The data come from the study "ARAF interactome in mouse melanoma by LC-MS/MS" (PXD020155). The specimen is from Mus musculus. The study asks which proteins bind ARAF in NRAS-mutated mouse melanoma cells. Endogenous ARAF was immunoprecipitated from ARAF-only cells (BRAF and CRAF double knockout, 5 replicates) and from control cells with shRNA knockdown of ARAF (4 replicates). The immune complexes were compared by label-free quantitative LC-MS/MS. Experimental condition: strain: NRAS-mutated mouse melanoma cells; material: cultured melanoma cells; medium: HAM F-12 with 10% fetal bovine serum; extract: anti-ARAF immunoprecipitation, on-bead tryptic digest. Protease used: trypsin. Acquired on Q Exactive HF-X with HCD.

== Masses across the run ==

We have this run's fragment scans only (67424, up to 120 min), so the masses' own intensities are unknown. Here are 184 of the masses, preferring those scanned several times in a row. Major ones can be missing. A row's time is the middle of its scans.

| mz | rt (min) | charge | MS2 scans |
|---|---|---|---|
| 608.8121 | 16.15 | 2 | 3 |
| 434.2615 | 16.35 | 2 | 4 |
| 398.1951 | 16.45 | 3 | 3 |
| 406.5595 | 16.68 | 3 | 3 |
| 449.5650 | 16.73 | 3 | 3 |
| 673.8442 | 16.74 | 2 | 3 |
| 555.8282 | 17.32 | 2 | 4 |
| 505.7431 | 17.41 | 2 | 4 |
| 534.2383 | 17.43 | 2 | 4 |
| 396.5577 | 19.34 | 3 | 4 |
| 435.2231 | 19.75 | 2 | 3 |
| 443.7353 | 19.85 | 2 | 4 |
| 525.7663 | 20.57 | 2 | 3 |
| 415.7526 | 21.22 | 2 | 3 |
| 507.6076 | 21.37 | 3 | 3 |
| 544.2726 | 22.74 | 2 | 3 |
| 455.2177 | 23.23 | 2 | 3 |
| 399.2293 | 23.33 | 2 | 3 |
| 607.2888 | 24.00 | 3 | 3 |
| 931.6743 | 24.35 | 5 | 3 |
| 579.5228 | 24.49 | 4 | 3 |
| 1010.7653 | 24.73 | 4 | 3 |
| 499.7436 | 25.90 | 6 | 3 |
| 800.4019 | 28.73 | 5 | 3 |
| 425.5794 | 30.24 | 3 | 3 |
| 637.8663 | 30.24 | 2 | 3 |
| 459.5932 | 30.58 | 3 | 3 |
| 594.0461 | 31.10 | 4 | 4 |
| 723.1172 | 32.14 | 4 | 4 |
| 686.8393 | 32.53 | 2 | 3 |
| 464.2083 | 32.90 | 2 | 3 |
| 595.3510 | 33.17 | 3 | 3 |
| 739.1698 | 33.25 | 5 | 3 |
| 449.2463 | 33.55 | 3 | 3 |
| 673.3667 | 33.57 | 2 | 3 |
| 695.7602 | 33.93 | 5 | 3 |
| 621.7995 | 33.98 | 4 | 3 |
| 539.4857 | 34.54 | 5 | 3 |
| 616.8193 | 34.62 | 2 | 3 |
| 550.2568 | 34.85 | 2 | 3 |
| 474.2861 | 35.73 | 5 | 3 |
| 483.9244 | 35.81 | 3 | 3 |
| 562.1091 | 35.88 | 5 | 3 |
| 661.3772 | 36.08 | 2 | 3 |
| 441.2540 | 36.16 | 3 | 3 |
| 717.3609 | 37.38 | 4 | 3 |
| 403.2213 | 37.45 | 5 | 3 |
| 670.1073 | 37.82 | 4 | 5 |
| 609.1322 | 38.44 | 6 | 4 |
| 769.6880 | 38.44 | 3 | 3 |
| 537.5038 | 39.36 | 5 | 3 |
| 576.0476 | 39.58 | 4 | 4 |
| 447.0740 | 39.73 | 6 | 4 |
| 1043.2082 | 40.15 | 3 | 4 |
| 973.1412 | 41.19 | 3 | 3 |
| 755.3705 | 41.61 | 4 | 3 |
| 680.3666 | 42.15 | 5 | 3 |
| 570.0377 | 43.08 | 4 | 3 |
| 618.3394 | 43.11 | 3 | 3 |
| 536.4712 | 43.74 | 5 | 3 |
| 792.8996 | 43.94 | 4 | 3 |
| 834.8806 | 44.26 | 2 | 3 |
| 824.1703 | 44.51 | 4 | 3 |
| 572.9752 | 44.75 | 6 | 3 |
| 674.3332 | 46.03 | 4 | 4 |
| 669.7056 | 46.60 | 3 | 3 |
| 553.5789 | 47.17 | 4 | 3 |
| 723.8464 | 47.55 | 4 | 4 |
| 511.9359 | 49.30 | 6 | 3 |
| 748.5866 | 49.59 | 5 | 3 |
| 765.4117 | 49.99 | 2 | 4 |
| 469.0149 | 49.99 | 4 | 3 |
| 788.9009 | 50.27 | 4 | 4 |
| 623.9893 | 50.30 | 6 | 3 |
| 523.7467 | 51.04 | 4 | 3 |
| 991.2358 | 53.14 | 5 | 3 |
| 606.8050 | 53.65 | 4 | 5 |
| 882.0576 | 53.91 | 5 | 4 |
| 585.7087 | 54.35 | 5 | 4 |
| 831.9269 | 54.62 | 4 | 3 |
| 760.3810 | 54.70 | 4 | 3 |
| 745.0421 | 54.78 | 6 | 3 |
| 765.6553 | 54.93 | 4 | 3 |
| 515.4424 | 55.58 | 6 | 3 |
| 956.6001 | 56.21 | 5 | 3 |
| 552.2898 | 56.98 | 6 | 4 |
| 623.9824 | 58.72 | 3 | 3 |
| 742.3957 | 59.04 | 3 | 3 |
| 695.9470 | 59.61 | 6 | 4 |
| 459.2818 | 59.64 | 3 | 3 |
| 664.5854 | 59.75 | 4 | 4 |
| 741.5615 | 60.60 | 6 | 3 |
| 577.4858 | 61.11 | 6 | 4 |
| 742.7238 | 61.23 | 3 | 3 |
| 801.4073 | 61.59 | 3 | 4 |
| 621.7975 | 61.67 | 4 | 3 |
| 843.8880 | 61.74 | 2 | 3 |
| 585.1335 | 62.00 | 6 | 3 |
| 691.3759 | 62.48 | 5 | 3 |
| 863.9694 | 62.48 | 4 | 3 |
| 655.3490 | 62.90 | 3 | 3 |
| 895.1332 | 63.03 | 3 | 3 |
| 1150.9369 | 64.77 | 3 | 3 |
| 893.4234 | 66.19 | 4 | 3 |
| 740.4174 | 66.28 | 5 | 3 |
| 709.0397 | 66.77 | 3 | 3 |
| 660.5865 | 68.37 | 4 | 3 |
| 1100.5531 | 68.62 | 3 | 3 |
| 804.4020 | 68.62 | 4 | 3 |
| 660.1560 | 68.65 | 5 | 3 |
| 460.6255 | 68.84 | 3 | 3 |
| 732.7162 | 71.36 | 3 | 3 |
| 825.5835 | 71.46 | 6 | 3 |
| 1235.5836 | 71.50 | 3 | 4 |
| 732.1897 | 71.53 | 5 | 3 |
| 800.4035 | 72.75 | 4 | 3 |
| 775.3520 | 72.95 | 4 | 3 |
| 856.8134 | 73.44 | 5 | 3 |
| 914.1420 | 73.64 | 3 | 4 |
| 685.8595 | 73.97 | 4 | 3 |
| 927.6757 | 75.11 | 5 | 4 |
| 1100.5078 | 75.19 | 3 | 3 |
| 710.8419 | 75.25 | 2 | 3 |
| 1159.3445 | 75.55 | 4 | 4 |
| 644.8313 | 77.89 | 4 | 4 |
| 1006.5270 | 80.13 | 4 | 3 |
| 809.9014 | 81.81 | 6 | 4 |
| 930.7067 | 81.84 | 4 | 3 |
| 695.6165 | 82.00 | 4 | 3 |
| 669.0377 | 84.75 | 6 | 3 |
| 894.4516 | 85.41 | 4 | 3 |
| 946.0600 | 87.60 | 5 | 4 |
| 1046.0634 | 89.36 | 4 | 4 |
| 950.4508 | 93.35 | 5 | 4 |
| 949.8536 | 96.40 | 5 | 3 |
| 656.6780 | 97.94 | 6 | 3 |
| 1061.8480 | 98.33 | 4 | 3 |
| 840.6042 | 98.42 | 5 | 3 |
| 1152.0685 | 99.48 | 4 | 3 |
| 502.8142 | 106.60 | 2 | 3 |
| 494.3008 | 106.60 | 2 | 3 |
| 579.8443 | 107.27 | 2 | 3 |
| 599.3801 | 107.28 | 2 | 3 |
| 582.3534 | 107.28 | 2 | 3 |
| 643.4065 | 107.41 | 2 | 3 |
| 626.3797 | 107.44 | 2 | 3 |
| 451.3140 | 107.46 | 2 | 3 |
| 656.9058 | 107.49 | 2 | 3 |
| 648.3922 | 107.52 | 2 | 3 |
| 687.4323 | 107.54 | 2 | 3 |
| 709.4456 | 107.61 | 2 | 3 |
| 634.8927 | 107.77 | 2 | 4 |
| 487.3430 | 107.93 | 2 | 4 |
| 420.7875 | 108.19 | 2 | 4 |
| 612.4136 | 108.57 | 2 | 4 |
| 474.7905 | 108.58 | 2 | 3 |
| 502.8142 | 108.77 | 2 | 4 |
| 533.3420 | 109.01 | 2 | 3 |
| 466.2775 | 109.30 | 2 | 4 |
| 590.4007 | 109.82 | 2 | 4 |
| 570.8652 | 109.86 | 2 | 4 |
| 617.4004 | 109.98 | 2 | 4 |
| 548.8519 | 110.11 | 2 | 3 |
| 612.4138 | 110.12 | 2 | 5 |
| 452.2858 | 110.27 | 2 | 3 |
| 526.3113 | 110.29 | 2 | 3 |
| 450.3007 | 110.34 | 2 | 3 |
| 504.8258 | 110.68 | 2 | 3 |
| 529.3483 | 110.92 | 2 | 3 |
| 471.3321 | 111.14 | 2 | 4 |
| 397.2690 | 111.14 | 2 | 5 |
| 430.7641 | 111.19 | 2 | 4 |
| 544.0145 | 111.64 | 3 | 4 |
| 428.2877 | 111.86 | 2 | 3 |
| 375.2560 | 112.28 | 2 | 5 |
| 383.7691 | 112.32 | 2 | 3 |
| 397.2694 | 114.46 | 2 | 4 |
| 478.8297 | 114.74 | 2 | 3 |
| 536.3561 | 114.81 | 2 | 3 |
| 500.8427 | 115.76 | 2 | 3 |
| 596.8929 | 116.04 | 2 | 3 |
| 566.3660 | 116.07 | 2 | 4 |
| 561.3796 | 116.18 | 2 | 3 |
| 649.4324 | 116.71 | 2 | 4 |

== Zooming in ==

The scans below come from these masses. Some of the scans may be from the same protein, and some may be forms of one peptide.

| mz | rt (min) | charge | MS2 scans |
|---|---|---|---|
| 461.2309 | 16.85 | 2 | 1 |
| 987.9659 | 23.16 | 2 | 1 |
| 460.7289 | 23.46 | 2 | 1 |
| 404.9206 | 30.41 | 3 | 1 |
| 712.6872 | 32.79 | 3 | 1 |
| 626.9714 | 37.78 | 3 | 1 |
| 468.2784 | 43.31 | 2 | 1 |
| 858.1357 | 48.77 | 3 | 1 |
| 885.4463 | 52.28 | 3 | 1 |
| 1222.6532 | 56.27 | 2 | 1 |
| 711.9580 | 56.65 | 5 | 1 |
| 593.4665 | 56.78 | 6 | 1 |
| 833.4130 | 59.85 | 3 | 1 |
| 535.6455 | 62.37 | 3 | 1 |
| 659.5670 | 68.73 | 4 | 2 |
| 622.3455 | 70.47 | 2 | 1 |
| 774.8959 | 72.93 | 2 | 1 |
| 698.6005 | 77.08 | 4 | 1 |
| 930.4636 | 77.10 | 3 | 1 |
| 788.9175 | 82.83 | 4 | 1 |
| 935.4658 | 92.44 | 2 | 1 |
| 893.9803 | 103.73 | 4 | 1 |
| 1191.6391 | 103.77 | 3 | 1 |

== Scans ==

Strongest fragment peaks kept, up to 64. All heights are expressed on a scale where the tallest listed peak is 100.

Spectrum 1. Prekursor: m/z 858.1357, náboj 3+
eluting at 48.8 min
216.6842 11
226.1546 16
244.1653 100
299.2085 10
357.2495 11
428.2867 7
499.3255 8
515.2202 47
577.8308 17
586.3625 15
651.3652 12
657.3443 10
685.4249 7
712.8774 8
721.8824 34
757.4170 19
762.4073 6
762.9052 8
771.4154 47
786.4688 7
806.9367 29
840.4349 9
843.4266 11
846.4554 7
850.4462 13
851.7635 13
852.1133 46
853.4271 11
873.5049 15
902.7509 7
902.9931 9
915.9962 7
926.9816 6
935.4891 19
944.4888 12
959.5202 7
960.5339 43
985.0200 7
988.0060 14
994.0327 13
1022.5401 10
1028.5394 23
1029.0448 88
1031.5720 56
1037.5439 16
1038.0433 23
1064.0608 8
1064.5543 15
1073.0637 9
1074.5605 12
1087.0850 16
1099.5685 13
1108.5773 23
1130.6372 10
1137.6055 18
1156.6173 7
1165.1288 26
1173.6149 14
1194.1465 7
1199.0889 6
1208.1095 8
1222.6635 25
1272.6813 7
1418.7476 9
Fragment assignments: 226.1546 [y(2)-H2O] | 244.1653 [y(2)] | 299.2085 [b(3)] | 357.2495 [y(3)] | 428.2867 [y(4)] | 499.3255 [b(5)] | 577.8308 [b(11)++] | 586.3625 [y(6)] | 685.4249 [y(7)] | 712.8774 [b(14)-H2O++] | 721.8824 [b(14)++] | 762.4073 [b(15)-H2O++] | 762.9052 [b(15)-NH3++] | 771.4154 [b(15)++] | 786.4688 [y(8)] | 806.9367 [b(16)++] | 850.4462 [b(17)++] | 873.5049 [y(9)] | 935.4891 [b(19)-H2O++] | 944.4888 [b(19)++] | 960.5339 [y(10)] | 985.0200 [b(20)-H2O++] | 988.0060 [y(20)++] | 994.0327 [b(20)++] | 1022.5401 [b(21)++] | 1028.5394 [y(21)-H2O++] | 1029.0448 [y(21)-NH3++] | 1031.5720 [y(11)] | 1037.5439 [y(21)++] | 1038.0433 [y(21)++ 13C] | 1064.0608 [b(22)-H2O++] | 1064.5543 [b(22)-NH3++] | 1073.0637 [b(22)++] | 1087.0850 [y(22)++] | 1099.5685 [b(23)-H2O++] | 1108.5773 [b(23)++] | 1130.6372 [y(12)] | 1137.6055 [y(23)++] | 1156.6173 [b(24)-NH3++] | 1165.1288 [b(24)++] | 1194.1465 [y(24)++] | 1222.6635 [y(25)++] | 1418.7476 [y(15)]
Leading candidate: KGLTVVTRSPDSSNVASSTVGTALPK (0.99)
Protein: HECT domain E3 ubiquitin protein ligase 4 (Hectd4, E9Q2E4)

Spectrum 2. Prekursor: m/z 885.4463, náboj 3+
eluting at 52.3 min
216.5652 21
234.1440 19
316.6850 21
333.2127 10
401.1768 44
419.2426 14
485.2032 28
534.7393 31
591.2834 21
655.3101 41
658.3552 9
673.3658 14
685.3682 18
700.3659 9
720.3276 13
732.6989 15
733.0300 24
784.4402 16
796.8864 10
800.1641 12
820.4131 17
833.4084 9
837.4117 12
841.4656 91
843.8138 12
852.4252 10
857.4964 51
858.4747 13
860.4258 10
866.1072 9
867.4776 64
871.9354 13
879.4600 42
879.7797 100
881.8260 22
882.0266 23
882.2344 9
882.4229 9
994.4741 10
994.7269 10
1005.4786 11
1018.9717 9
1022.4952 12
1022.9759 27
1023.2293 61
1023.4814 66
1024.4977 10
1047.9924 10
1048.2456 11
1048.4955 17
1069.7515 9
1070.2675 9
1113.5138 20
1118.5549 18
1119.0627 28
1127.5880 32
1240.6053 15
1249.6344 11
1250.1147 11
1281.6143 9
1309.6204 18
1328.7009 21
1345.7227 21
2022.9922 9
Fragment assignments: 316.6850 [y(5)++] | 401.1768 [b(3)] | 419.2426 [y(3)] | 485.2032 [b(8)++] | 534.7393 [b(9)++] | 591.2834 [b(10)++] | 655.3101 [b(11)++] | 673.3658 [y(12)++] | 860.4258 [b(15)++] | 879.4600 [p-H2O+++] | 879.7797 [p-NH3+++] | 1005.4786 [y(9)-NH3] | 1022.4952 [y(9)] | 1118.5549 [b(20)++] | 1119.0627 [y(20)-NH3++] | 1127.5880 [y(20)++] | 1240.6053 [b(22)++] | 1249.6344 [y(22)++] | 1281.6143 [a(11)] | 1309.6204 [b(11)] | 1328.7009 [y(12)-NH3] | 1345.7227 [y(12)] | 2022.9922 [b(18)]
Leading candidate: REDQSSHEVLQPLLSSSEGRPFR (0.99)
Protein: HECT domain E3 ubiquitin protein ligase 4 (Hectd4, E9Q2E4)

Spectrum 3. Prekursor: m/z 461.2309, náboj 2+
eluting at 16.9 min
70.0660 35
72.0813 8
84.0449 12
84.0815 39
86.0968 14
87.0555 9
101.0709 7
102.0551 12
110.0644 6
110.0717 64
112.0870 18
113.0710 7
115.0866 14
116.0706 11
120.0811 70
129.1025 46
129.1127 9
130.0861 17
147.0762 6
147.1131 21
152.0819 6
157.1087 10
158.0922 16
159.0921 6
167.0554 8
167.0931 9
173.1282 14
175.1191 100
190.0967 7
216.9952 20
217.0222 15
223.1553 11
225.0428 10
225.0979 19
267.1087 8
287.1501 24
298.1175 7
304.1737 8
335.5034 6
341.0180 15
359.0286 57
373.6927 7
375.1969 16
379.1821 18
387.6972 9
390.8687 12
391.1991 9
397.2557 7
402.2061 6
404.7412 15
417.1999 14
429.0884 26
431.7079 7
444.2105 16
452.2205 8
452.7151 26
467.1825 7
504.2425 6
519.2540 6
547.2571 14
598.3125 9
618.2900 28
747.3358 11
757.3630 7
Fragment assignments: 84.0449 [E-H2O immonium] | 87.0555 [N immonium] | 102.0551 [E immonium] | 112.0870 [R-NH3 immonium] | 120.0811 [F immonium] | 129.1127 [R immonium] | 157.1087 [y(1)-H2O] | 158.0922 [y(1)-NH3] | 175.1191 [y(1)] | 287.1501 [b(2)-NH3] | 304.1737 [b(2)] | 375.1969 [y(3)] | 379.1821 [y(6)-NH3++] | 387.6972 [y(6)++] | 452.2205 [p-H2O++] | 452.7151 [p-NH3++] | 504.2425 [y(4)] | 547.2571 [b(4)] | 618.2900 [b(5)] | 747.3358 [b(6)] | 757.3630 [y(6)-NH3]
Leading candidate: FRNEAER (0.99)
Protein: HECT domain E3 ubiquitin protein ligase 4 (Hectd4, E9Q2E4)

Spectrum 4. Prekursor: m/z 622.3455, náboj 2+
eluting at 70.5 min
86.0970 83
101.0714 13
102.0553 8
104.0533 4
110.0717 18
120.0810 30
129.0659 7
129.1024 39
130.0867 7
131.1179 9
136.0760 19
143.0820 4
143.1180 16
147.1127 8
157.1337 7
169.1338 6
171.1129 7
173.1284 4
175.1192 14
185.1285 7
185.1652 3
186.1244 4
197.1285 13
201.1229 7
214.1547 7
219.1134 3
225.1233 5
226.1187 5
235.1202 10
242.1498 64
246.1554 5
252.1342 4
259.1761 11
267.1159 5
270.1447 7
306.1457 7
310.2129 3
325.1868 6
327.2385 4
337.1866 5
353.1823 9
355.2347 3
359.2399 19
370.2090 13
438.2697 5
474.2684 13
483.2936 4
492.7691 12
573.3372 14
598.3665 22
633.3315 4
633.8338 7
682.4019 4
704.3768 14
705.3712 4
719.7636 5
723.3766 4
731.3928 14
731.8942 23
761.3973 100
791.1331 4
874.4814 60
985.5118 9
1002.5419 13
Fragment assignments: 86.0970 [L/I immonium] | 101.0714 [a(2)] | 104.0533 [M immonium] | 129.0659 [b(2)] | 143.1180 [int. LG-CO] | 157.1337 [int. AL-CO] | 171.1129 [int. LG] | 175.1192 [y(1)] | 185.1285 [int. AL] | 214.1547 [a(3)] | 242.1498 [b(3)] | 246.1554 [y(2)] | 353.1823 [b(4)-NH3] | 355.2347 [int. LQL] | 359.2399 [y(3)] | 370.2090 [b(4)] | 474.2684 [y(4)] | 483.2936 [b(5)] | 492.7691 [y(9)-H2O++] | 573.3372 [y(5)] | 704.3768 [y(6)] | 761.3973 [y(7)] | 874.4814 [y(8)] | 985.5118 [y(9)-NH3] | 1002.5419 [y(9)]
Leading candidate: GALQLGMVDIAR (0.99)
Protein: HECT domain E3 ubiquitin protein ligase 4 (Hectd4, E9Q2E4)

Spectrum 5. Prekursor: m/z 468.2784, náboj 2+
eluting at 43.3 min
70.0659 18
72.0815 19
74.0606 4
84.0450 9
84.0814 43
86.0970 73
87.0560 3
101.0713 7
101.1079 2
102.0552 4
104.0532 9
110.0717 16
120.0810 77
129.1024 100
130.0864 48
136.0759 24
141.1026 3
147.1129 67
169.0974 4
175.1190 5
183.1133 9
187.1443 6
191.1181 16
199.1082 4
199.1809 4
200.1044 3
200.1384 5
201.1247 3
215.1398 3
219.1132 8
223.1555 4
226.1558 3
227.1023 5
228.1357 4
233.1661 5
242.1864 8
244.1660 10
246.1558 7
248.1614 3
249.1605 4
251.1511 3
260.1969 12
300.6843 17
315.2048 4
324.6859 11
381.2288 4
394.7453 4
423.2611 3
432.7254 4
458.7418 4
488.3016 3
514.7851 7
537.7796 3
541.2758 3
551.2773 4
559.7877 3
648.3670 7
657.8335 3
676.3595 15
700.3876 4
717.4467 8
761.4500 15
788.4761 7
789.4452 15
Fragment assignments: 84.0814 [K-NH3 immonium] | 86.0970 [L/I immonium] | 101.1079 [K immonium] | 104.0532 [M immonium] | 120.0810 [F immonium] | 129.1024 [y(1)-H2O] | 130.0864 [y(1)-NH3] | 147.1129 [y(1)] | 191.1181 [a(2)] | 219.1132 [b(2)] | 242.1864 [y(2)-H2O] | 260.1969 [y(2)] | 394.7453 [y(7)++] | 488.3016 [b(4)] | 648.3670 [a(6)] | 676.3595 [b(6)] | 717.4467 [y(6)] | 761.4500 [a(7)] | 788.4761 [y(7)] | 789.4452 [b(7)]
Leading candidate: FAIRGMLK (0.99)
Protein: HECT domain E3 ubiquitin protein ligase 4 (Hectd4, E9Q2E4)

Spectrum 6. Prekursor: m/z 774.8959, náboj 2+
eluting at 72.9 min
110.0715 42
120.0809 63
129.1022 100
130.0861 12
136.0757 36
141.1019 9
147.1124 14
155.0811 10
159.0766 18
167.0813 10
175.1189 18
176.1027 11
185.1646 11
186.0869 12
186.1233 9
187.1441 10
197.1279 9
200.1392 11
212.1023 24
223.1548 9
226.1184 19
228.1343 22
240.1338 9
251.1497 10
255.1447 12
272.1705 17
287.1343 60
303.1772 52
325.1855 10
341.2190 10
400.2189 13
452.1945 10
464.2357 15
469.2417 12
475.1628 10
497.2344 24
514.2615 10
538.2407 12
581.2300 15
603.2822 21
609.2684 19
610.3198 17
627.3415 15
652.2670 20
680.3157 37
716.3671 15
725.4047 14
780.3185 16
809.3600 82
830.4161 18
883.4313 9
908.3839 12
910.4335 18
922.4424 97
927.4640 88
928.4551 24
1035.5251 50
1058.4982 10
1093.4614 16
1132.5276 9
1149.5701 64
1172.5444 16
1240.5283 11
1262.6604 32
Fragment assignments: 136.0757 [Y immonium] | 159.0766 [b(2)] | 175.1189 [y(1)] | 186.0869 [int. GQ] | 200.1392 [int. LN-CO] | 228.1343 [int. LN] | 255.1447 [y(2)-NH3] | 272.1705 [y(2)] | 287.1343 [b(3)] | 341.2190 [int. LNL] | 400.2189 [b(4)] | 497.2344 [b(5)-NH3] | 514.2615 [b(5)] | 538.2407 [y(4)] | 610.3198 [b(6)-NH3] | 627.3415 [b(6)] | 680.3157 [y(6)] | 809.3600 [y(7)] | 922.4424 [y(8)] | 1035.5251 [y(9)] | 1149.5701 [y(10)] | 1262.6604 [y(11)]
Leading candidate: TGQLNLIEAACYPR (0.99)
Protein: HECT domain E3 ubiquitin protein ligase 4 (Hectd4, E9Q2E4)

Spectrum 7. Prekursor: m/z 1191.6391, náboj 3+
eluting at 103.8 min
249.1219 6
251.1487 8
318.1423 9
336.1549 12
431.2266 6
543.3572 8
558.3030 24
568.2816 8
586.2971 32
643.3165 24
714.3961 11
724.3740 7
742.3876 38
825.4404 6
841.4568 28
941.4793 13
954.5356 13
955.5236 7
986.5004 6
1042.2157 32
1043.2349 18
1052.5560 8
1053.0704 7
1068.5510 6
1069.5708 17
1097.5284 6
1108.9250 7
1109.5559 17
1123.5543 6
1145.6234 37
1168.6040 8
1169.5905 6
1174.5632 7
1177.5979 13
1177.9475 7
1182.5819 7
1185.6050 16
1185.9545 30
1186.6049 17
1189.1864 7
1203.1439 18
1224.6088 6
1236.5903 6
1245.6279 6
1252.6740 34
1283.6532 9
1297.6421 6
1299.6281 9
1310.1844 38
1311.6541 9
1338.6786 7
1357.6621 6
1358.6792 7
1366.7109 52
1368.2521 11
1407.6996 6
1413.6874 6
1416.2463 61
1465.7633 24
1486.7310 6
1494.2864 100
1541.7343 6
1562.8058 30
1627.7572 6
Fragment assignments: 249.1219 [b(2)] | 251.1487 [int. LH] | 318.1423 [b(3)-H2O] | 336.1549 [b(3)] | 431.2266 [b(4)-H2O] | 543.3572 [y(5)] | 558.3030 [a(5)] | 568.2816 [b(5)-H2O] | 586.2971 [b(5)] | 643.3165 [b(6)] | 724.3740 [b(7)-H2O] | 742.3876 [b(7)] | 841.4568 [b(8)] | 954.5356 [b(9)] | 1052.5560 [y(18)++] | 1069.5708 [b(10)] | 1108.9250 [y(30)+++] | 1145.6234 [y(20)++] | 1182.5819 [b(22)-H2O++] | 1185.6050 [p-H2O+++] | 1185.9545 [p-NH3+++] | 1203.1439 [y(21)++] | 1252.6740 [y(22)++] | 1283.6532 [b(12)] | 1310.1844 [y(23)++] | 1366.7109 [y(24)++] | 1416.2463 [y(25)++] | 1465.7633 [y(26)++] | 1494.2864 [y(27)++] | 1562.8058 [y(28)++]
Leading candidate: TFSLHGVVLDVDSVNELVQVETYLRSEGVLVR (0.90)
Protein: HECT domain E3 ubiquitin protein ligase 4 (Hectd4, E9Q2E4)

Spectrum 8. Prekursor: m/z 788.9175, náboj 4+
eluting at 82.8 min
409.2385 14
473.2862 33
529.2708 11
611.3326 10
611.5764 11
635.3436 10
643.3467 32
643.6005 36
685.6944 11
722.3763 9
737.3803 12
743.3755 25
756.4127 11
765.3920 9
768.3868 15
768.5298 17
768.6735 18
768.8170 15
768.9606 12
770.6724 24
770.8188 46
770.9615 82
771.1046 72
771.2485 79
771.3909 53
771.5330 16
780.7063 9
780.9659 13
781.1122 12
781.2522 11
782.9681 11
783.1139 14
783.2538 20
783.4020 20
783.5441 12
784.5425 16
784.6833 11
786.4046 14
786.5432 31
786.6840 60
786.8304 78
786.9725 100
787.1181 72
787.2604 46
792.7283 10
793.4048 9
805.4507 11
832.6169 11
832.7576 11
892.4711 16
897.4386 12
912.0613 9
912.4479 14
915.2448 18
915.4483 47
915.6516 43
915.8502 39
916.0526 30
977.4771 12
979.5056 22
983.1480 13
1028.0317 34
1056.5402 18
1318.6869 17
Fragment assignments: 635.3436 [y(6)] | 685.6944 [y(20)+++] | 756.4127 [b(7)] | 805.4507 [y(8)] | 892.4711 [y(9)] | 979.5056 [y(19)++] | 1028.0317 [y(20)++] | 1056.5402 [y(21)++] | 1318.6869 [y(13)]
Leading candidate: WAQSGLIVSVGPPVESINPETVSGLSTGDKK (0.90)
Protein: HECT domain E3 ubiquitin protein ligase 4 (Hectd4, E9Q2E4)

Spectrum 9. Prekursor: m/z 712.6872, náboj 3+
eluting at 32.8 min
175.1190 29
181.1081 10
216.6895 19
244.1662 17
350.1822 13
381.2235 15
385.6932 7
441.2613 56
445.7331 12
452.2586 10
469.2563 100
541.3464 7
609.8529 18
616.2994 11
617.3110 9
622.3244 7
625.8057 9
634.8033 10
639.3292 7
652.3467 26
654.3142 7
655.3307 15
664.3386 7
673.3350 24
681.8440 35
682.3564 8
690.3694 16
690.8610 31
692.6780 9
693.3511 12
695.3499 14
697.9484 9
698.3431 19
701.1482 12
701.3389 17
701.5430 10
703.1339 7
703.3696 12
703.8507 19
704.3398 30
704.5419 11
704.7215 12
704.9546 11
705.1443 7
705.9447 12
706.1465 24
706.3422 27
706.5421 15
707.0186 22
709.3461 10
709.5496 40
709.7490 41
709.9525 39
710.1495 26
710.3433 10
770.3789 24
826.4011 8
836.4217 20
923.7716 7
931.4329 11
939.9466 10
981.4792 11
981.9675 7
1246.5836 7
Fragment assignments: 175.1190 [y(1)] | 445.7331 [b(8)++] | 693.3511 [y(12)-NH3++] | 707.0186 [p-NH3+++] | 931.4329 [y(8)] | 939.9466 [y(17)++] | 981.4792 [b(18)++] | 1246.5836 [y(11)]
Leading candidate: TRANFGSRPFAYAEGQAHR (0.60)
Protein: HECT domain E3 ubiquitin protein ligase 4 (Hectd4, E9Q2E4), if the peptide is right

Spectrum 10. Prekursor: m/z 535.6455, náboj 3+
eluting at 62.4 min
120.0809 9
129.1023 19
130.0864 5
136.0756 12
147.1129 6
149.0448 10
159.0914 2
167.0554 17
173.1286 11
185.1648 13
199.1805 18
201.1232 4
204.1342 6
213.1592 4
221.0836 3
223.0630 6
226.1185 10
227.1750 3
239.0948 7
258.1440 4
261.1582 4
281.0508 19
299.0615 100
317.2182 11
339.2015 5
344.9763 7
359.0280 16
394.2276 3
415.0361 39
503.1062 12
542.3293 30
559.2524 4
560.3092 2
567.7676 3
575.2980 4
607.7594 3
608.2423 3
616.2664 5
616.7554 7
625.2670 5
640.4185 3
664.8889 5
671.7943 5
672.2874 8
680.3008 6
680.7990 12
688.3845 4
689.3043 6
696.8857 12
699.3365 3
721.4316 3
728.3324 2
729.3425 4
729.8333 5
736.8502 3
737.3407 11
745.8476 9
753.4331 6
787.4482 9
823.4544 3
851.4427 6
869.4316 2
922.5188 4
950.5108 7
Fragment assignments: 129.1023 [y(1)-H2O] | 130.0864 [y(1)-NH3] | 136.0756 [Y immonium] | 147.1129 [y(1)] | 185.1648 [a(2)] | 204.1342 [y(2)] | 213.1592 [b(2)] | 317.2182 [y(3)] | 339.2015 [int. IPQ] | 394.2276 [b(7)++] | 542.3293 [y(5)] | 640.4185 [b(6)] | 664.8889 [y(12)-CH4SO++] | 696.8857 [y(12)++] | 721.4316 [y(13)-CH4SO++] | 753.4331 [y(13)++] | 787.4482 [b(7)] | 922.5188 [a(8)] | 950.5108 [b(8)]
Leading candidate: VLSRALM[Oxidation]YIPQLGK (0.99)
Protein: HECT domain E3 ubiquitin protein ligase 4 (Hectd4, E9Q2E4)

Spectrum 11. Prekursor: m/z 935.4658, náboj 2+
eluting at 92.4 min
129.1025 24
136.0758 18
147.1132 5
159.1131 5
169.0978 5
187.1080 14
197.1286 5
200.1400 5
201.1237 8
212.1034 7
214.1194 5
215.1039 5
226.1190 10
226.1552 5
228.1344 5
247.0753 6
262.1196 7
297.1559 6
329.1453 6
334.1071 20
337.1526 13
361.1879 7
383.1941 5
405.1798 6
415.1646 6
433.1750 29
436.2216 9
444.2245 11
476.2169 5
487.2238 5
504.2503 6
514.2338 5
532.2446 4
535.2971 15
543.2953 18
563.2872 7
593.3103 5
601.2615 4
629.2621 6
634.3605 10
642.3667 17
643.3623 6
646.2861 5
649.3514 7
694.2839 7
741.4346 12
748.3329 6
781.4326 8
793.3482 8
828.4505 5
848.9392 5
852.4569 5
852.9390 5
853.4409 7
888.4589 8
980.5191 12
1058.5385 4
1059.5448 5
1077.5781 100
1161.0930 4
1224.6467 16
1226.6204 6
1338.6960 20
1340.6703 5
Fragment assignments: 129.1025 [y(1)-H2O] | 147.1132 [y(1)] | 159.1131 [a(2)] | 169.0978 [b(2)-H2O] | 187.1080 [b(2)] | 214.1194 [int. VN] | 215.1039 [int. DV] | 226.1190 [int. PGA] | 247.0753 [int. MD] | 262.1196 [int. NF] | 297.1559 [int. PGAA] | 329.1453 [int. DVN] | 334.1071 [int. SMD] | 337.1526 [y(3)] | 361.1879 [int. VNF] | 405.1798 [a(4)] | 415.1646 [b(4)-H2O] | 433.1750 [b(4)] | 436.2216 [y(4)] | 444.2245 [int. PGAAF] | 476.2169 [int. DVNF] | 504.2503 [a(5)] | 514.2338 [b(5)-H2O] | 532.2446 [b(5)] | 535.2971 [y(5)] | 543.2953 [int. PGAAFV] | 629.2621 [b(6)-NH3] | 634.3605 [y(6)] | 646.2861 [b(6)] | 781.4326 [y(7)] | 793.3482 [b(7)] | 852.4569 [y(8)] | 980.5191 [y(10)] | 1077.5781 [y(11)] | 1224.6467 [y(12)] | 1338.6960 [y(13)]
Leading candidate: VSMDVNFPGAAFVVVSCK (0.99)
Protein: HECT domain E3 ubiquitin protein ligase 4 (Hectd4, E9Q2E4)

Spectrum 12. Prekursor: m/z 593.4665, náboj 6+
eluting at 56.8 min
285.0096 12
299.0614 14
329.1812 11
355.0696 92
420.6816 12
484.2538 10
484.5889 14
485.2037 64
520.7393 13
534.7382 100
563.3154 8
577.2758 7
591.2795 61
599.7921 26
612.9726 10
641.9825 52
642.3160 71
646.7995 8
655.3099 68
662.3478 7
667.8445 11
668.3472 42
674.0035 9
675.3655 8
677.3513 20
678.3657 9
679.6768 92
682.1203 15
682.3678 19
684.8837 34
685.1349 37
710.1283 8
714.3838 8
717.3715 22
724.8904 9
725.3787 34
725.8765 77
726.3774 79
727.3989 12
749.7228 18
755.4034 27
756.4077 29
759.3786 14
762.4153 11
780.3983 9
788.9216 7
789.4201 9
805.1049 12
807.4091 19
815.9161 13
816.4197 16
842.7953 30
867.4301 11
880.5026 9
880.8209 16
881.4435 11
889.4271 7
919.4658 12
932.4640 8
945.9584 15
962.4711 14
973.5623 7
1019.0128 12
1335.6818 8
Compared with scan 2, this peptide measures about 901.44 Da heavier. The peaks in common include that scan's b(8)++, b(9)++, b(10)++ and b(11)++.
Fragment assignments: 329.1812 [int. LGTG] | 420.6816 [b(7)++] | 485.2037 [b(8)++] | 534.7382 [b(9)++] | 591.2795 [b(10)++] | 612.9726 [y(17)+++] | 641.9825 [y(18)+++] | 642.3160 [y(18)+++ 13C] | 646.7995 [b(11)-NH3++] | 655.3099 [b(11)++] | 679.6768 [y(19)+++] | 717.3715 [y(20)+++] | 749.7228 [y(21)+++] | 962.4711 [y(18)++] | 1019.0128 [y(19)++]
Leading candidate: REDQSSHEVLQPLLSSSEGRPFRLGTGANMEK (0.90)
Protein: HECT domain E3 ubiquitin protein ligase 4 (Hectd4, E9Q2E4)

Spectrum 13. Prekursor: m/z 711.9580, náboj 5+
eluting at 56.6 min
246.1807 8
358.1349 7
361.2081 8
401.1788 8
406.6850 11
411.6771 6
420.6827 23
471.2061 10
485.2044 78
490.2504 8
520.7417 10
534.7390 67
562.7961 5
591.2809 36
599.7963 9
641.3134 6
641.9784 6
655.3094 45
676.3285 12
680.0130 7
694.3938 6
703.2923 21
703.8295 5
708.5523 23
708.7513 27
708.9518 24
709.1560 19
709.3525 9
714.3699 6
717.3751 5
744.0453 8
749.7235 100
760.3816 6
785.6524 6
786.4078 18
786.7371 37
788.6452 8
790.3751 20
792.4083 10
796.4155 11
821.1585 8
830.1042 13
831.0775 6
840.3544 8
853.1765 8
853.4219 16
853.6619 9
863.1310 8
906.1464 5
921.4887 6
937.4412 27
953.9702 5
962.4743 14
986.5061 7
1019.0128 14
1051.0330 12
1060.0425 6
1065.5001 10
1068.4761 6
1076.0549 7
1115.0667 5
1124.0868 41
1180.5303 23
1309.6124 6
The same neutral mass as scan 12, in a different charge state and at about the same time. The peaks in common include scan 12's b(9)++, b(10)++, b(11)++, y(18)++, y(18)+++, y(19)++, y(20)+++ and y(21)+++.
Fragment assignments: 401.1788 [b(3)] | 411.6771 [b(7)-H2O++] | 420.6827 [b(7)++] | 485.2044 [b(8)++] | 534.7390 [b(9)++] | 591.2809 [b(10)++] | 641.9784 [y(18)+++] | 655.3094 [b(11)++] | 703.2923 [b(6)] | 703.8295 [b(12)++] | 708.5523 [p-NH3^5] | 708.7513 [p-NH3^5 13C] | 708.9518 [p-NH3^5 13C2] | 709.1560 [p-NH3^5 13C3] | 717.3751 [y(20)+++] | 749.7235 [y(21)+++] | 760.3816 [b(13)++] | 792.4083 [y(22)+++] | 830.1042 [y(23)+++] | 840.3544 [b(7)] | 863.1310 [y(24)+++] | 906.1464 [y(25)+++] | 953.9702 [y(18)-NH3++] | 962.4743 [y(18)++] | 1019.0128 [y(19)++] | 1068.4761 [b(9)] | 1115.0667 [y(21)-H2O++] | 1124.0868 [y(21)++] | 1309.6124 [b(11)]
Leading candidate: REDQSSHEVLQPLLSSSEGRPFRLGTGANMEK (0.90)
Protein: HECT domain E3 ubiquitin protein ligase 4 (Hectd4, E9Q2E4)
Likely also present: GGQDQFNWEDVK [z=2] - 246.1807 [y(2)] | 358.1349 [b(4)] | 361.2081 [y(3)] | 490.2504 [y(4)] | 676.3285 [y(5)] | 790.3751 [y(6)] | 937.4412 [y(7)] | 1065.5001 [y(8)] | 1180.5303 [y(9)]

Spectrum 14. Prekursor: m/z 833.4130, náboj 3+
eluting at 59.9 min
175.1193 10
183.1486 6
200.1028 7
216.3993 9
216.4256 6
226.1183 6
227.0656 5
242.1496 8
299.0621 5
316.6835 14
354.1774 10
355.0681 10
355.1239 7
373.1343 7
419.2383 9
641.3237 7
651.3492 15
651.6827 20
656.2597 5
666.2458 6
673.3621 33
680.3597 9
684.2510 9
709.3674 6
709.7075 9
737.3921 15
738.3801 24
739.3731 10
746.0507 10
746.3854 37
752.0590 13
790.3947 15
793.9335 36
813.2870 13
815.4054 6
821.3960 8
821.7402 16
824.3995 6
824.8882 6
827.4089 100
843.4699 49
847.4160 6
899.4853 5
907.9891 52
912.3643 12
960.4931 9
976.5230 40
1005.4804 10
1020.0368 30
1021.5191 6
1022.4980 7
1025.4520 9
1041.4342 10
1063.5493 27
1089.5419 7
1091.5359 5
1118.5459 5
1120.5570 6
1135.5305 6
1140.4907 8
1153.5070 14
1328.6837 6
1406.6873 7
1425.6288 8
Against scan 2, the neutral mass is about 156.10 Da lighter. Shared peaks include scan 2's y(3), y(5)++, y(9) and y(12)++. Shifted by that mass: that scan's b(11) to 1153.5070 (b(10) here).
Fragment assignments: 175.1193 [y(1)] | 226.1183 [int. QP] | 227.0656 [b(2)-H2O] | 242.1496 [int. LQ] | 316.6835 [y(5)++] | 355.1239 [b(3)-H2O] | 373.1343 [b(3)] | 419.2383 [y(3)] | 656.2597 [a(6)] | 666.2458 [b(6)-H2O] | 673.3621 [y(12)++] | 684.2510 [b(6)] | 709.3674 [y(19)+++] | 709.7075 [y(19)+++ 13C] | 737.3921 [y(13)++] | 752.0590 [y(20)+++] | 790.3947 [y(21)+++] | 793.9335 [y(14)++] | 827.4089 [p-H2O+++] | 843.4699 [y(15)++] | 907.9891 [y(16)++] | 912.3643 [b(8)] | 976.5230 [y(17)++] | 1005.4804 [y(9)-NH3] | 1020.0368 [y(18)++] | 1022.4980 [y(9)] | 1025.4520 [b(9)] | 1063.5493 [y(19)++] | 1118.5459 [y(10)-NH3] | 1153.5070 [b(10)] | 1328.6837 [y(12)-NH3]
Leading candidate: EDQSSHEVLQPLLSSSEGRPFR (0.99)
Protein: HECT domain E3 ubiquitin protein ligase 4 (Hectd4, E9Q2E4)

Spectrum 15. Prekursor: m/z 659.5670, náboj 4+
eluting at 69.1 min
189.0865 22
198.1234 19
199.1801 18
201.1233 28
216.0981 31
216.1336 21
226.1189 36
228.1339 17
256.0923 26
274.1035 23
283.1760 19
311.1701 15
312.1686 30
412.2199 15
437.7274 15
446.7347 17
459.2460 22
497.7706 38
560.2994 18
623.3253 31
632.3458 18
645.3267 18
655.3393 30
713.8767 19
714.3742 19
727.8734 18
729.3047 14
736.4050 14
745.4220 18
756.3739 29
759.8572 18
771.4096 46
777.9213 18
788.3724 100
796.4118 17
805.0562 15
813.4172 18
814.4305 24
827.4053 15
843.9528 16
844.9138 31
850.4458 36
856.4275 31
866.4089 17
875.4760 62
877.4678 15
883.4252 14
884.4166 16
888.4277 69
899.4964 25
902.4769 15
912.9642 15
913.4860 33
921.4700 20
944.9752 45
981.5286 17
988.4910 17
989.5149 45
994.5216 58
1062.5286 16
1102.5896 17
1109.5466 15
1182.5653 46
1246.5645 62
Fragment assignments: 228.1339 [int. IGG] | 256.0923 [b(3)-H2O] | 274.1035 [b(3)] | 459.2460 [y(3)] | 645.3267 [y(4)] | 729.3047 [b(8)-H2O] | 756.3739 [y(13)-CH4SO++] | 759.8572 [y(12)++] | 788.3724 [y(13)++] | 844.9138 [y(14)++] | 856.4275 [y(15)-CH4SO++] | 888.4277 [y(15)++] | 944.9752 [y(16)++] | 1182.5653 [y(9)-CH4SO] | 1246.5645 [y(9)]
Leading candidate: ASDADSTVLSIGGSKPEDM[Oxidation]LWFHR (0.90)
Protein: HECT domain E3 ubiquitin protein ligase 4 (Hectd4, E9Q2E4)

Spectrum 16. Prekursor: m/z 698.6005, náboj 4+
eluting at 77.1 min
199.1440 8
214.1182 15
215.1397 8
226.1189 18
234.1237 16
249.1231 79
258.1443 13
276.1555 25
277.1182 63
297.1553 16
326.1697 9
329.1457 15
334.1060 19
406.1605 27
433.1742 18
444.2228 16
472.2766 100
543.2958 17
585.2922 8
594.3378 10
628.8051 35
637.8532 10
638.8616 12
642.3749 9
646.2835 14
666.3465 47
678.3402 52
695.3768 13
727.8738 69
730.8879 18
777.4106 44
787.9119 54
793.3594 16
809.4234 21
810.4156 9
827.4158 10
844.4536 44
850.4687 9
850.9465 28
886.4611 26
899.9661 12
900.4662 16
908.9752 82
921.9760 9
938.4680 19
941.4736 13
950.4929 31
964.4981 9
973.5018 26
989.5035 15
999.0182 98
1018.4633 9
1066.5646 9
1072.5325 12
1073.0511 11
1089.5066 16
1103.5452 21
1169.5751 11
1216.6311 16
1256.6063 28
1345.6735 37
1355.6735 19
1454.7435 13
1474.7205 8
Fragment assignments: 199.1440 [int. VV] | 214.1182 [int. VN] | 226.1189 [int. PGA] | 258.1443 [int. KE] | 297.1553 [int. PGAA] | 329.1457 [int. DVN] | 334.1060 [int. SMD] | 433.1742 [b(4)] | 444.2228 [int. PGAAF] | 543.2958 [int. PGAAFV] | 585.2922 [y(10)++] | 594.3378 [y(5)] | 628.8051 [y(11)++] | 646.2835 [b(6)] | 666.3465 [y(19)+++] | 678.3402 [y(12)++] | 727.8738 [y(13)++] | 777.4106 [y(14)++] | 793.3594 [b(7)] | 809.4234 [y(7)] | 850.9465 [y(15)++] | 886.4611 [y(16)++] | 921.9760 [y(17)++] | 938.4680 [y(8)] | 941.4736 [y(18)-H2O++] | 950.4929 [y(18)++] | 999.0182 [y(19)++] | 1018.4633 [b(10)] | 1066.5646 [y(9)] | 1089.5066 [b(11)] | 1169.5751 [y(10)] | 1256.6063 [y(11)] | 1345.6735 [y(25)++] | 1355.6735 [y(12)] | 1454.7435 [y(13)]
Leading candidate: VSMDVNFPGAAFVVVSCKESQSGFRK at M+2 (0.99)
Protein: HECT domain E3 ubiquitin protein ligase 4 (Hectd4, E9Q2E4)

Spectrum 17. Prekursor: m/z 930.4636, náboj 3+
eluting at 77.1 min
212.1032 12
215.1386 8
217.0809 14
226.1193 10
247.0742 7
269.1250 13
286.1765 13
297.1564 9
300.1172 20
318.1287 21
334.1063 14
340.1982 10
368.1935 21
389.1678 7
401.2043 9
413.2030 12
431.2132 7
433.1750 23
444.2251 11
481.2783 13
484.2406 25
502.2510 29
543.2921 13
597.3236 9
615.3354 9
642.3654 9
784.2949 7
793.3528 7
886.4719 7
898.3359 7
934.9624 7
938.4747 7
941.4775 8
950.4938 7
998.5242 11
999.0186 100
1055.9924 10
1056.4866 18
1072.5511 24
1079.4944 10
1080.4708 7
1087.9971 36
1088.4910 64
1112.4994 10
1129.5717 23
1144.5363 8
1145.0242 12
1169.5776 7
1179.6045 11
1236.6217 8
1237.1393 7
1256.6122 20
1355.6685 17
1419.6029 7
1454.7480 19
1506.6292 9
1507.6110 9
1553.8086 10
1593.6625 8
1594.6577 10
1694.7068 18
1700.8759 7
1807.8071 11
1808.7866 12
Against scan 11, this peptide measures about 919.45 Da heavier. Shared peaks include scan 11's b(4) and b(7). Shifted by that mass: scan 11's y(3) to 1256.6122 (y(11) here), y(4) to 1355.6685 (y(12) here), y(5) to 1454.7480 (y(13) here), y(6) to 1553.8086 (y(14) here), y(7) to 1700.8759 (y(15) here).
Fragment assignments: 226.1193 [int. PGA] | 286.1765 [int. VVS] | 297.1564 [int. PGAA] | 334.1063 [int. SMD] | 433.1750 [b(4)] | 444.2251 [int. PGAAF] | 543.2921 [int. PGAAFV] | 793.3528 [b(7)] | 886.4719 [y(16)++] | 938.4747 [y(8)] | 941.4775 [y(18)-H2O++] | 950.4938 [y(18)++] | 999.0186 [y(19)++] | 1072.5511 [y(20)++] | 1129.5717 [y(21)++] | 1169.5776 [y(10)] | 1236.6217 [y(23)++] | 1256.6122 [y(11)] | 1355.6685 [y(12)] | 1454.7480 [y(13)] | 1553.8086 [y(14)] | 1700.8759 [y(15)]
Leading candidate: VSMDVNFPGAAFVVVSCKESQSGFRK (0.99)
Protein: HECT domain E3 ubiquitin protein ligase 4 (Hectd4, E9Q2E4)

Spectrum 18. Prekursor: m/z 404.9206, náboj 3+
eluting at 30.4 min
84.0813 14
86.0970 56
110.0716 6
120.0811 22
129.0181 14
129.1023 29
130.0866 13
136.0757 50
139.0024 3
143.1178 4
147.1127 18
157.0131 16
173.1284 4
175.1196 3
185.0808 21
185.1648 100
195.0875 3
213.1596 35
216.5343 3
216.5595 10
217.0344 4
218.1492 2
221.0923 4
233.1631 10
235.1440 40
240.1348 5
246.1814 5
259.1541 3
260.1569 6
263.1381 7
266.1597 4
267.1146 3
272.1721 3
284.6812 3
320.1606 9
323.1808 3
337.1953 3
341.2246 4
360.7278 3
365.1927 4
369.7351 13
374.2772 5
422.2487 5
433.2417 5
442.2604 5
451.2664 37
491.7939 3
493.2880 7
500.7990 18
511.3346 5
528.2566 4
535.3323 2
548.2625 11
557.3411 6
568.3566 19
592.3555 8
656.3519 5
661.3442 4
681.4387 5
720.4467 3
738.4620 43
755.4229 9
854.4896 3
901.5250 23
Fragment assignments: 84.0813 [K-NH3 immonium] | 86.0970 [L/I immonium] | 110.0716 [H immonium] | 129.1023 [y(1)-H2O] | 130.0866 [y(1)-NH3] | 136.0757 [Y immonium] | 147.1127 [y(1)] | 185.1648 [a(2)] | 195.0875 [int. GH] | 213.1596 [b(2)] | 221.0923 [int. YG] | 235.1440 [int. VY-CO] | 246.1814 [y(2)] | 263.1381 [int. VY] | 266.1597 [int. HK] | 284.6812 [y(5)++] | 320.1606 [int. VYG] | 323.1808 [int. GHK] | 341.2246 [y(6)++] | 365.1927 [int. GLGH] | 369.7351 [y(7)++] | 374.2772 [y(3)] | 422.2487 [int. GHKV] | 433.2417 [int. LVYG] | 451.2664 [y(8)++] | 500.7990 [y(9)++] | 511.3346 [y(4)] | 557.3411 [y(10)++] | 568.3566 [y(5)] | 681.4387 [y(6)] | 738.4620 [y(7)] | 901.5250 [y(8)]
Leading candidate: VLVYGLGHKVK (0.99)
Protein: HECT domain E3 ubiquitin protein ligase 4 (Hectd4, E9Q2E4)

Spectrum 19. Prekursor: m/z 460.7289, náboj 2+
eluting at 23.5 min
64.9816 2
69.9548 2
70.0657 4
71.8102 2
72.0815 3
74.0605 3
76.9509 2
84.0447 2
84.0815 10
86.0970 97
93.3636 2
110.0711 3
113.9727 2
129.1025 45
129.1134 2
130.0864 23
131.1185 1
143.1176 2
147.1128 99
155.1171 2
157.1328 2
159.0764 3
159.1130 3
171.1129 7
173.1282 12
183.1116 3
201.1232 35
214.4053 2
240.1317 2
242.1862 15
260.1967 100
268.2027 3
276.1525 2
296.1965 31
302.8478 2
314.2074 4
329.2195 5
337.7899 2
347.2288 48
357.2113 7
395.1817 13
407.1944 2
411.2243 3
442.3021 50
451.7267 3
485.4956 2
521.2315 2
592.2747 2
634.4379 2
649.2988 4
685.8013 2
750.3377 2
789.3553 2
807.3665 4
Fragment assignments: 74.0605 [T immonium] | 84.0447 [E-H2O immonium] | 84.0815 [K-NH3 immonium] | 86.0970 [L/I immonium] | 129.1025 [y(1)-H2O] | 130.0864 [y(1)-NH3] | 143.1176 [a(2)] | 147.1128 [y(1)] | 171.1129 [b(2)] | 276.1525 [y(2)] | 395.1817 [y(8)-H2O++] | 407.1944 [y(3)] | 451.7267 [p-H2O++] | 521.2315 [y(4)] | 592.2747 [y(5)] | 649.2988 [y(6)] | 750.3377 [y(7)] | 789.3553 [y(8)-H2O] | 807.3665 [y(8)]
Leading candidate: LGTGANMEK (0.99)
Protein: HECT domain E3 ubiquitin protein ligase 4 (Hectd4, E9Q2E4)

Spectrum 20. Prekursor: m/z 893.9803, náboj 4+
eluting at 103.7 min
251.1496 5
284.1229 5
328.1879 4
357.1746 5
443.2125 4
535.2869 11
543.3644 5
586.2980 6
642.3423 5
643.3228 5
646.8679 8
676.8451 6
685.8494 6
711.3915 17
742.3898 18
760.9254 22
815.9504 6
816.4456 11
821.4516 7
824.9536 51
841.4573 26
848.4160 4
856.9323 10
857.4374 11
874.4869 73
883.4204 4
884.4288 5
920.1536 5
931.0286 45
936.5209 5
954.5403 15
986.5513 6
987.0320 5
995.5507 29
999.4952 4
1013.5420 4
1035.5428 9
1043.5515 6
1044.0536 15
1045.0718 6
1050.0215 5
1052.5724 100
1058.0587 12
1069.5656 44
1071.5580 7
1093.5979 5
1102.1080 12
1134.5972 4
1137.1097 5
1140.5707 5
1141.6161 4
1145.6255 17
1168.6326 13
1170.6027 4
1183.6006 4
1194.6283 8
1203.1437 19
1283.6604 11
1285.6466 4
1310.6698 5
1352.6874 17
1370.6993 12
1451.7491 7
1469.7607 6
The same neutral mass as scan 7, at another charge and at about the same time. Shared peaks include that scan's b(8), b(9), b(10), b(12), y(5), y(18)++, y(20)++ and y(21)++.
Fragment assignments: 251.1496 [int. LH] | 328.1879 [y(6)-NH3++] | 357.1746 [int. NEL] | 443.2125 [int. LDVD] | 535.2869 [b(10)++] | 543.3644 [y(5)] | 586.2980 [b(5)] | 643.3228 [b(6)] | 646.8679 [y(11)++] | 676.8451 [b(13)-H2O++] | 685.8494 [b(13)++] | 711.3915 [y(12)++] | 742.3898 [b(7)] | 760.9254 [y(13)++] | 815.9504 [y(14)-H2O++] | 816.4456 [y(14)-NH3++] | 824.9536 [y(14)++] | 841.4573 [b(8)] | 848.4160 [b(16)-NH3++] | 856.9323 [b(16)++] | 857.4374 [b(16)++ 13C] | 874.4869 [y(15)++] | 931.0286 [y(16)++] | 936.5209 [b(9)-H2O] | 954.5403 [b(9)] | 986.5513 [y(17)-H2O++] | 987.0320 [y(17)-NH3++] | 995.5507 [y(17)++] | 1044.0536 [y(18)-NH3++] | 1052.5724 [y(18)++] | 1069.5656 [b(10)] | 1093.5979 [y(19)-NH3++] | 1102.1080 [y(19)++] | 1137.1097 [y(20)-NH3++] | 1145.6255 [y(20)++] | 1168.6326 [b(11)] | 1194.6283 [y(21)-NH3++] | 1203.1437 [y(21)++] | 1283.6604 [b(12)] | 1352.6874 [b(13)-H2O] | 1370.6993 [b(13)] | 1451.7491 [b(14)-H2O] | 1469.7607 [b(14)]
Leading candidate: TFSLHGVVLDVDSVNELVQVETYLRSEGVLVR (0.99)
Protein: HECT domain E3 ubiquitin protein ligase 4 (Hectd4, E9Q2E4)

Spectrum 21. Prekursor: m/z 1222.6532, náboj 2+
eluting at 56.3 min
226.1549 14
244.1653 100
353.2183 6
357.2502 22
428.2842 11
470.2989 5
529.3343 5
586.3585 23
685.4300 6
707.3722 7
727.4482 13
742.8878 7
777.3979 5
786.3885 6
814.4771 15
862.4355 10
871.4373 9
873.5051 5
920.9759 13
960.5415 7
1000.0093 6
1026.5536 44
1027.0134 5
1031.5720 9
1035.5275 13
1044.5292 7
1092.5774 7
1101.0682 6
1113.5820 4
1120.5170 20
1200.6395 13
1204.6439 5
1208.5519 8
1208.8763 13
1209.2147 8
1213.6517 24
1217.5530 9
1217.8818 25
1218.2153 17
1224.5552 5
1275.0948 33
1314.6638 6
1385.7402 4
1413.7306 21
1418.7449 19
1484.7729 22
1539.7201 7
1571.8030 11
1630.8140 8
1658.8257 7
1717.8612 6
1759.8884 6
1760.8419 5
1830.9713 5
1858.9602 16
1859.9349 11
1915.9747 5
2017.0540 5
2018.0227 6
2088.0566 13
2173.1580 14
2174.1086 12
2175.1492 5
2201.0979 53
Compared with scan 1, this peptide measures about 128.09 Da lighter. Shared peaks include that scan's y(3), y(4), y(6), y(7), y(9), y(10), y(11) and y(15). Shifted by that mass, divided by the ion's charge: scan 1's b(15)++ to 707.3722 (b(14)++ here), b(16)++ to 742.8878 (b(15)++ here), b(23)++ to 1044.5292 (b(22)++ here), b(24)++ to 1101.0682 (b(23)++ here).
Fragment assignments: 226.1549 [y(2)-H2O] | 244.1653 [y(2)] | 353.2183 [b(4)-H2O] | 357.2502 [y(3)] | 428.2842 [y(4)] | 470.2989 [b(5)] | 529.3343 [y(5)] | 586.3585 [y(6)] | 685.4300 [y(7)] | 707.3722 [b(14)++] | 727.4482 [b(7)] | 742.8878 [b(15)++] | 777.3979 [b(16)-H2O++] | 814.4771 [b(8)] | 871.4373 [b(18)-H2O++] | 873.5051 [y(9)] | 920.9759 [b(19)-H2O++] | 960.5415 [y(10)] | 1000.0093 [b(21)-H2O++] | 1026.5536 [b(10)] | 1031.5720 [y(11)] | 1035.5275 [b(22)-H2O++] | 1044.5292 [b(22)++] | 1092.5774 [b(23)-NH3++] | 1101.0682 [b(23)++] | 1113.5820 [b(11)] | 1200.6395 [b(12)] | 1213.6517 [p-H2O++] | 1314.6638 [b(13)] | 1385.7402 [a(14)] | 1413.7306 [b(14)] | 1418.7449 [y(15)] | 1484.7729 [b(15)] | 1571.8030 [b(16)] | 1630.8140 [y(17)] | 1658.8257 [b(17)] | 1717.8612 [y(18)] | 1759.8884 [b(18)] | 1858.9602 [b(19)] | 1915.9747 [b(20)] | 2017.0540 [b(21)] | 2088.0566 [b(22)] | 2173.1580 [y(22)]
Leading candidate: GLTVVTRSPDSSNVASSTVGTALPK (0.99)
Protein: HECT domain E3 ubiquitin protein ligase 4 (Hectd4, E9Q2E4)

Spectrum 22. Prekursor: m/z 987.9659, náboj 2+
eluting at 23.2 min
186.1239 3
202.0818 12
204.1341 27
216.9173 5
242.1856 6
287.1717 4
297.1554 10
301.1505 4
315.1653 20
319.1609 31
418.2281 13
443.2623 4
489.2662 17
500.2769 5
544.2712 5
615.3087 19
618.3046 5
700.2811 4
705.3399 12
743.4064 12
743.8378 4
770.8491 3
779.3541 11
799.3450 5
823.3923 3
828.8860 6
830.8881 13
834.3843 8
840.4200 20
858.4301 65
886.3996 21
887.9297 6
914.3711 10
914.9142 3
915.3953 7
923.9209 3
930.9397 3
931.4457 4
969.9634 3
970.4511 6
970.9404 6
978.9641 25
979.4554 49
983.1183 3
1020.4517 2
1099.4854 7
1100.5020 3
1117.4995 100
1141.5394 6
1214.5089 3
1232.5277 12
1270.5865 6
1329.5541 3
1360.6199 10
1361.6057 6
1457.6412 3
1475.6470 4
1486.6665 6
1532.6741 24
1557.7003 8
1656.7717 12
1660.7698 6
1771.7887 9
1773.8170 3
Fragment assignments: 186.1239 [y(2)-H2O] | 202.0818 [b(2)] | 204.1341 [y(2)] | 242.1856 [int. LK] | 287.1717 [a(3)] | 297.1554 [b(3)-H2O] | 301.1505 [y(3)-H2O] | 315.1653 [b(3)] | 319.1609 [y(3)] | 418.2281 [y(4)] | 443.2623 [b(4)] | 489.2662 [y(5)] | 500.2769 [b(5)] | 615.3087 [b(6)] | 618.3046 [y(6)] | 705.3399 [y(7)] | 743.4064 [b(7)] | 743.8378 [b(14)++] | 770.8491 [b(15)-NH3++] | 779.3541 [b(15)++] | 828.8860 [b(16)++] | 830.8881 [y(16)++] | 834.3843 [y(8)] | 840.4200 [b(8)-H2O] | 858.4301 [b(8)] | 886.3996 [b(17)++] | 914.9142 [b(18)++] | 930.9397 [y(18)++] | 931.4457 [y(18)++ 13C] | 978.9641 [p-H2O++] | 979.4554 [p-NH3++] | 1020.4517 [y(10)] | 1099.4854 [y(11)-H2O] | 1117.4995 [y(11)] | 1141.5394 [b(11)] | 1214.5089 [y(12)-H2O] | 1232.5277 [y(12)] | 1270.5865 [b(12)] | 1360.6199 [y(13)] | 1457.6412 [y(14)-H2O] | 1475.6470 [y(14)] | 1486.6665 [b(14)] | 1532.6741 [y(15)] | 1557.7003 [b(15)] | 1656.7717 [b(16)] | 1660.7698 [y(16)] | 1771.7887 [b(17)]
Leading candidate: NSLKGDKDPGEESEAVDGK (0.99)
Protein: HECT domain E3 ubiquitin protein ligase 4 (Hectd4, E9Q2E4)

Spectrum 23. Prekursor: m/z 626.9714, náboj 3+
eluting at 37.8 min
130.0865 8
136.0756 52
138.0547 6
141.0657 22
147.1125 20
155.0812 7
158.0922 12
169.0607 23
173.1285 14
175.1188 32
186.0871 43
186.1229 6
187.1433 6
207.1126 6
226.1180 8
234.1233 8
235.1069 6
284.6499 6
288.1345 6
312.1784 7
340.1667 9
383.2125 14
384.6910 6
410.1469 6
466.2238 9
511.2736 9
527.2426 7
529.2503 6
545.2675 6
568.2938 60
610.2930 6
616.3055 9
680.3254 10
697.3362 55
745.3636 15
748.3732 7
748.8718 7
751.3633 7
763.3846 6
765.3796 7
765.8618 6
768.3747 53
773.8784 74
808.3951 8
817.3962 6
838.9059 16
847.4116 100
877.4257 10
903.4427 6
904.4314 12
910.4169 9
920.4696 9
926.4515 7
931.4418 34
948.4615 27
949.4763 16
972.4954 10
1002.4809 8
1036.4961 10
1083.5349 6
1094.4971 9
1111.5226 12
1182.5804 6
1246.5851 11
Fragment assignments: 136.0756 [Y immonium] | 158.0922 [a(2)] | 169.0607 [b(2)-NH3] | 175.1188 [y(1)] | 186.0871 [b(2)] | 207.1126 [int. AY-CO] | 235.1069 [int. AY] | 284.6499 [y(5)++] | 312.1784 [y(2)] | 340.1667 [y(6)-H2O++] | 383.2125 [y(3)] | 384.6910 [y(7)++] | 466.2238 [y(8)++] | 511.2736 [y(4)] | 568.2938 [y(5)] | 697.3362 [y(6)] | 745.3636 [y(13)++] | 765.3796 [y(14)-NH3++] | 768.3747 [y(7)] | 773.8784 [y(14)++] | 838.9059 [y(15)-NH3++] | 847.4116 [y(15)++] | 877.4257 [b(8)] | 904.4314 [y(16)++] | 920.4696 [a(9)] | 931.4418 [y(8)] | 948.4615 [b(9)] | 1002.4809 [y(9)] | 1083.5349 [a(10)] | 1094.4971 [b(10)-NH3] | 1111.5226 [b(10)] | 1182.5804 [b(11)] | 1246.5851 [y(11)]
Leading candidate: ANFGSRPFAYAEGQAHR (0.99)
Protein: HECT domain E3 ubiquitin protein ligase 4 (Hectd4, E9Q2E4)

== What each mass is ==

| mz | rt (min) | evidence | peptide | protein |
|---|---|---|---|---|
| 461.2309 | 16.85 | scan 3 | FRNEAER | Hectd4 |
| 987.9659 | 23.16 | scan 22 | NSLKGDKDPGEESEAVDGK | Hectd4 |
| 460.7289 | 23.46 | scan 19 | LGTGANMEK | Hectd4 |
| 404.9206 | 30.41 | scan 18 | VLVYGLGHKVK | Hectd4 |
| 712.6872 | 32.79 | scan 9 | TRANFGSRPFAYAEGQAHR (uncertain) | Hectd4, if the peptide is right |
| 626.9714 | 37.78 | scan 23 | ANFGSRPFAYAEGQAHR | Hectd4 |
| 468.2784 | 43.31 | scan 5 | FAIRGMLK | Hectd4 |
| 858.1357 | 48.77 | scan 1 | KGLTVVTRSPDSSNVASSTVGTALPK | Hectd4 |
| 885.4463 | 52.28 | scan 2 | REDQSSHEVLQPLLSSSEGRPFR | Hectd4 |
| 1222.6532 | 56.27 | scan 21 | GLTVVTRSPDSSNVASSTVGTALPK | Hectd4 |
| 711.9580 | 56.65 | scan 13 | REDQSSHEVLQPLLSSSEGRPFRLGTGANMEK | Hectd4 |
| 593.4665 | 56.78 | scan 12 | REDQSSHEVLQPLLSSSEGRPFRLGTGANMEK | Hectd4 |
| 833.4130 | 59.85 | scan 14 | EDQSSHEVLQPLLSSSEGRPFR | Hectd4 |
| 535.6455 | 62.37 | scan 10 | VLSRALM[Oxidation]YIPQLGK | Hectd4 |
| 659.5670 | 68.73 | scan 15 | ASDADSTVLSIGGSKPEDM[Oxidation]LWFHR | Hectd4 |
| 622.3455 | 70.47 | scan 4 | GALQLGMVDIAR | Hectd4 |
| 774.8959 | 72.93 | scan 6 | TGQLNLIEAACYPR | Hectd4 |
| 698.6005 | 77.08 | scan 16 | VSMDVNFPGAAFVVVSCKESQSGFRK at M+2 | Hectd4 |
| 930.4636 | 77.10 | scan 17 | VSMDVNFPGAAFVVVSCKESQSGFRK | Hectd4 |
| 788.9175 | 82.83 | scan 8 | WAQSGLIVSVGPPVESINPETVSGLSTGDKK | Hectd4 |
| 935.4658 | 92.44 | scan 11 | VSMDVNFPGAAFVVVSCK | Hectd4 |
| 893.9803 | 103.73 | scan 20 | TFSLHGVVLDVDSVNELVQVETYLRSEGVLVR | Hectd4 |
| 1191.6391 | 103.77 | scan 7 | TFSLHGVVLDVDSVNELVQVETYLRSEGVLVR | Hectd4 |

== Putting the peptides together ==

- Scans 1, 2, 3, 4, 5, 6, 7, 8, 10, 11, 12, 13, 14, 15, 16, 17, 18, 19, 20, 21, 22 and 23: 19 peptides of HECT domain E3 ubiquitin protein ligase 4 (Hectd4, E9Q2E4). These scans cover residues 1933-1951, 1959-1990, 2021-2051, 2114-2127, 2550-2566, 2692-2698, 2707-2718, 2757-2822, 3004-3029, 3041-3051, 3053-3066 and 3334-3357 of its 4418 residues. Scan 9 may belong here too.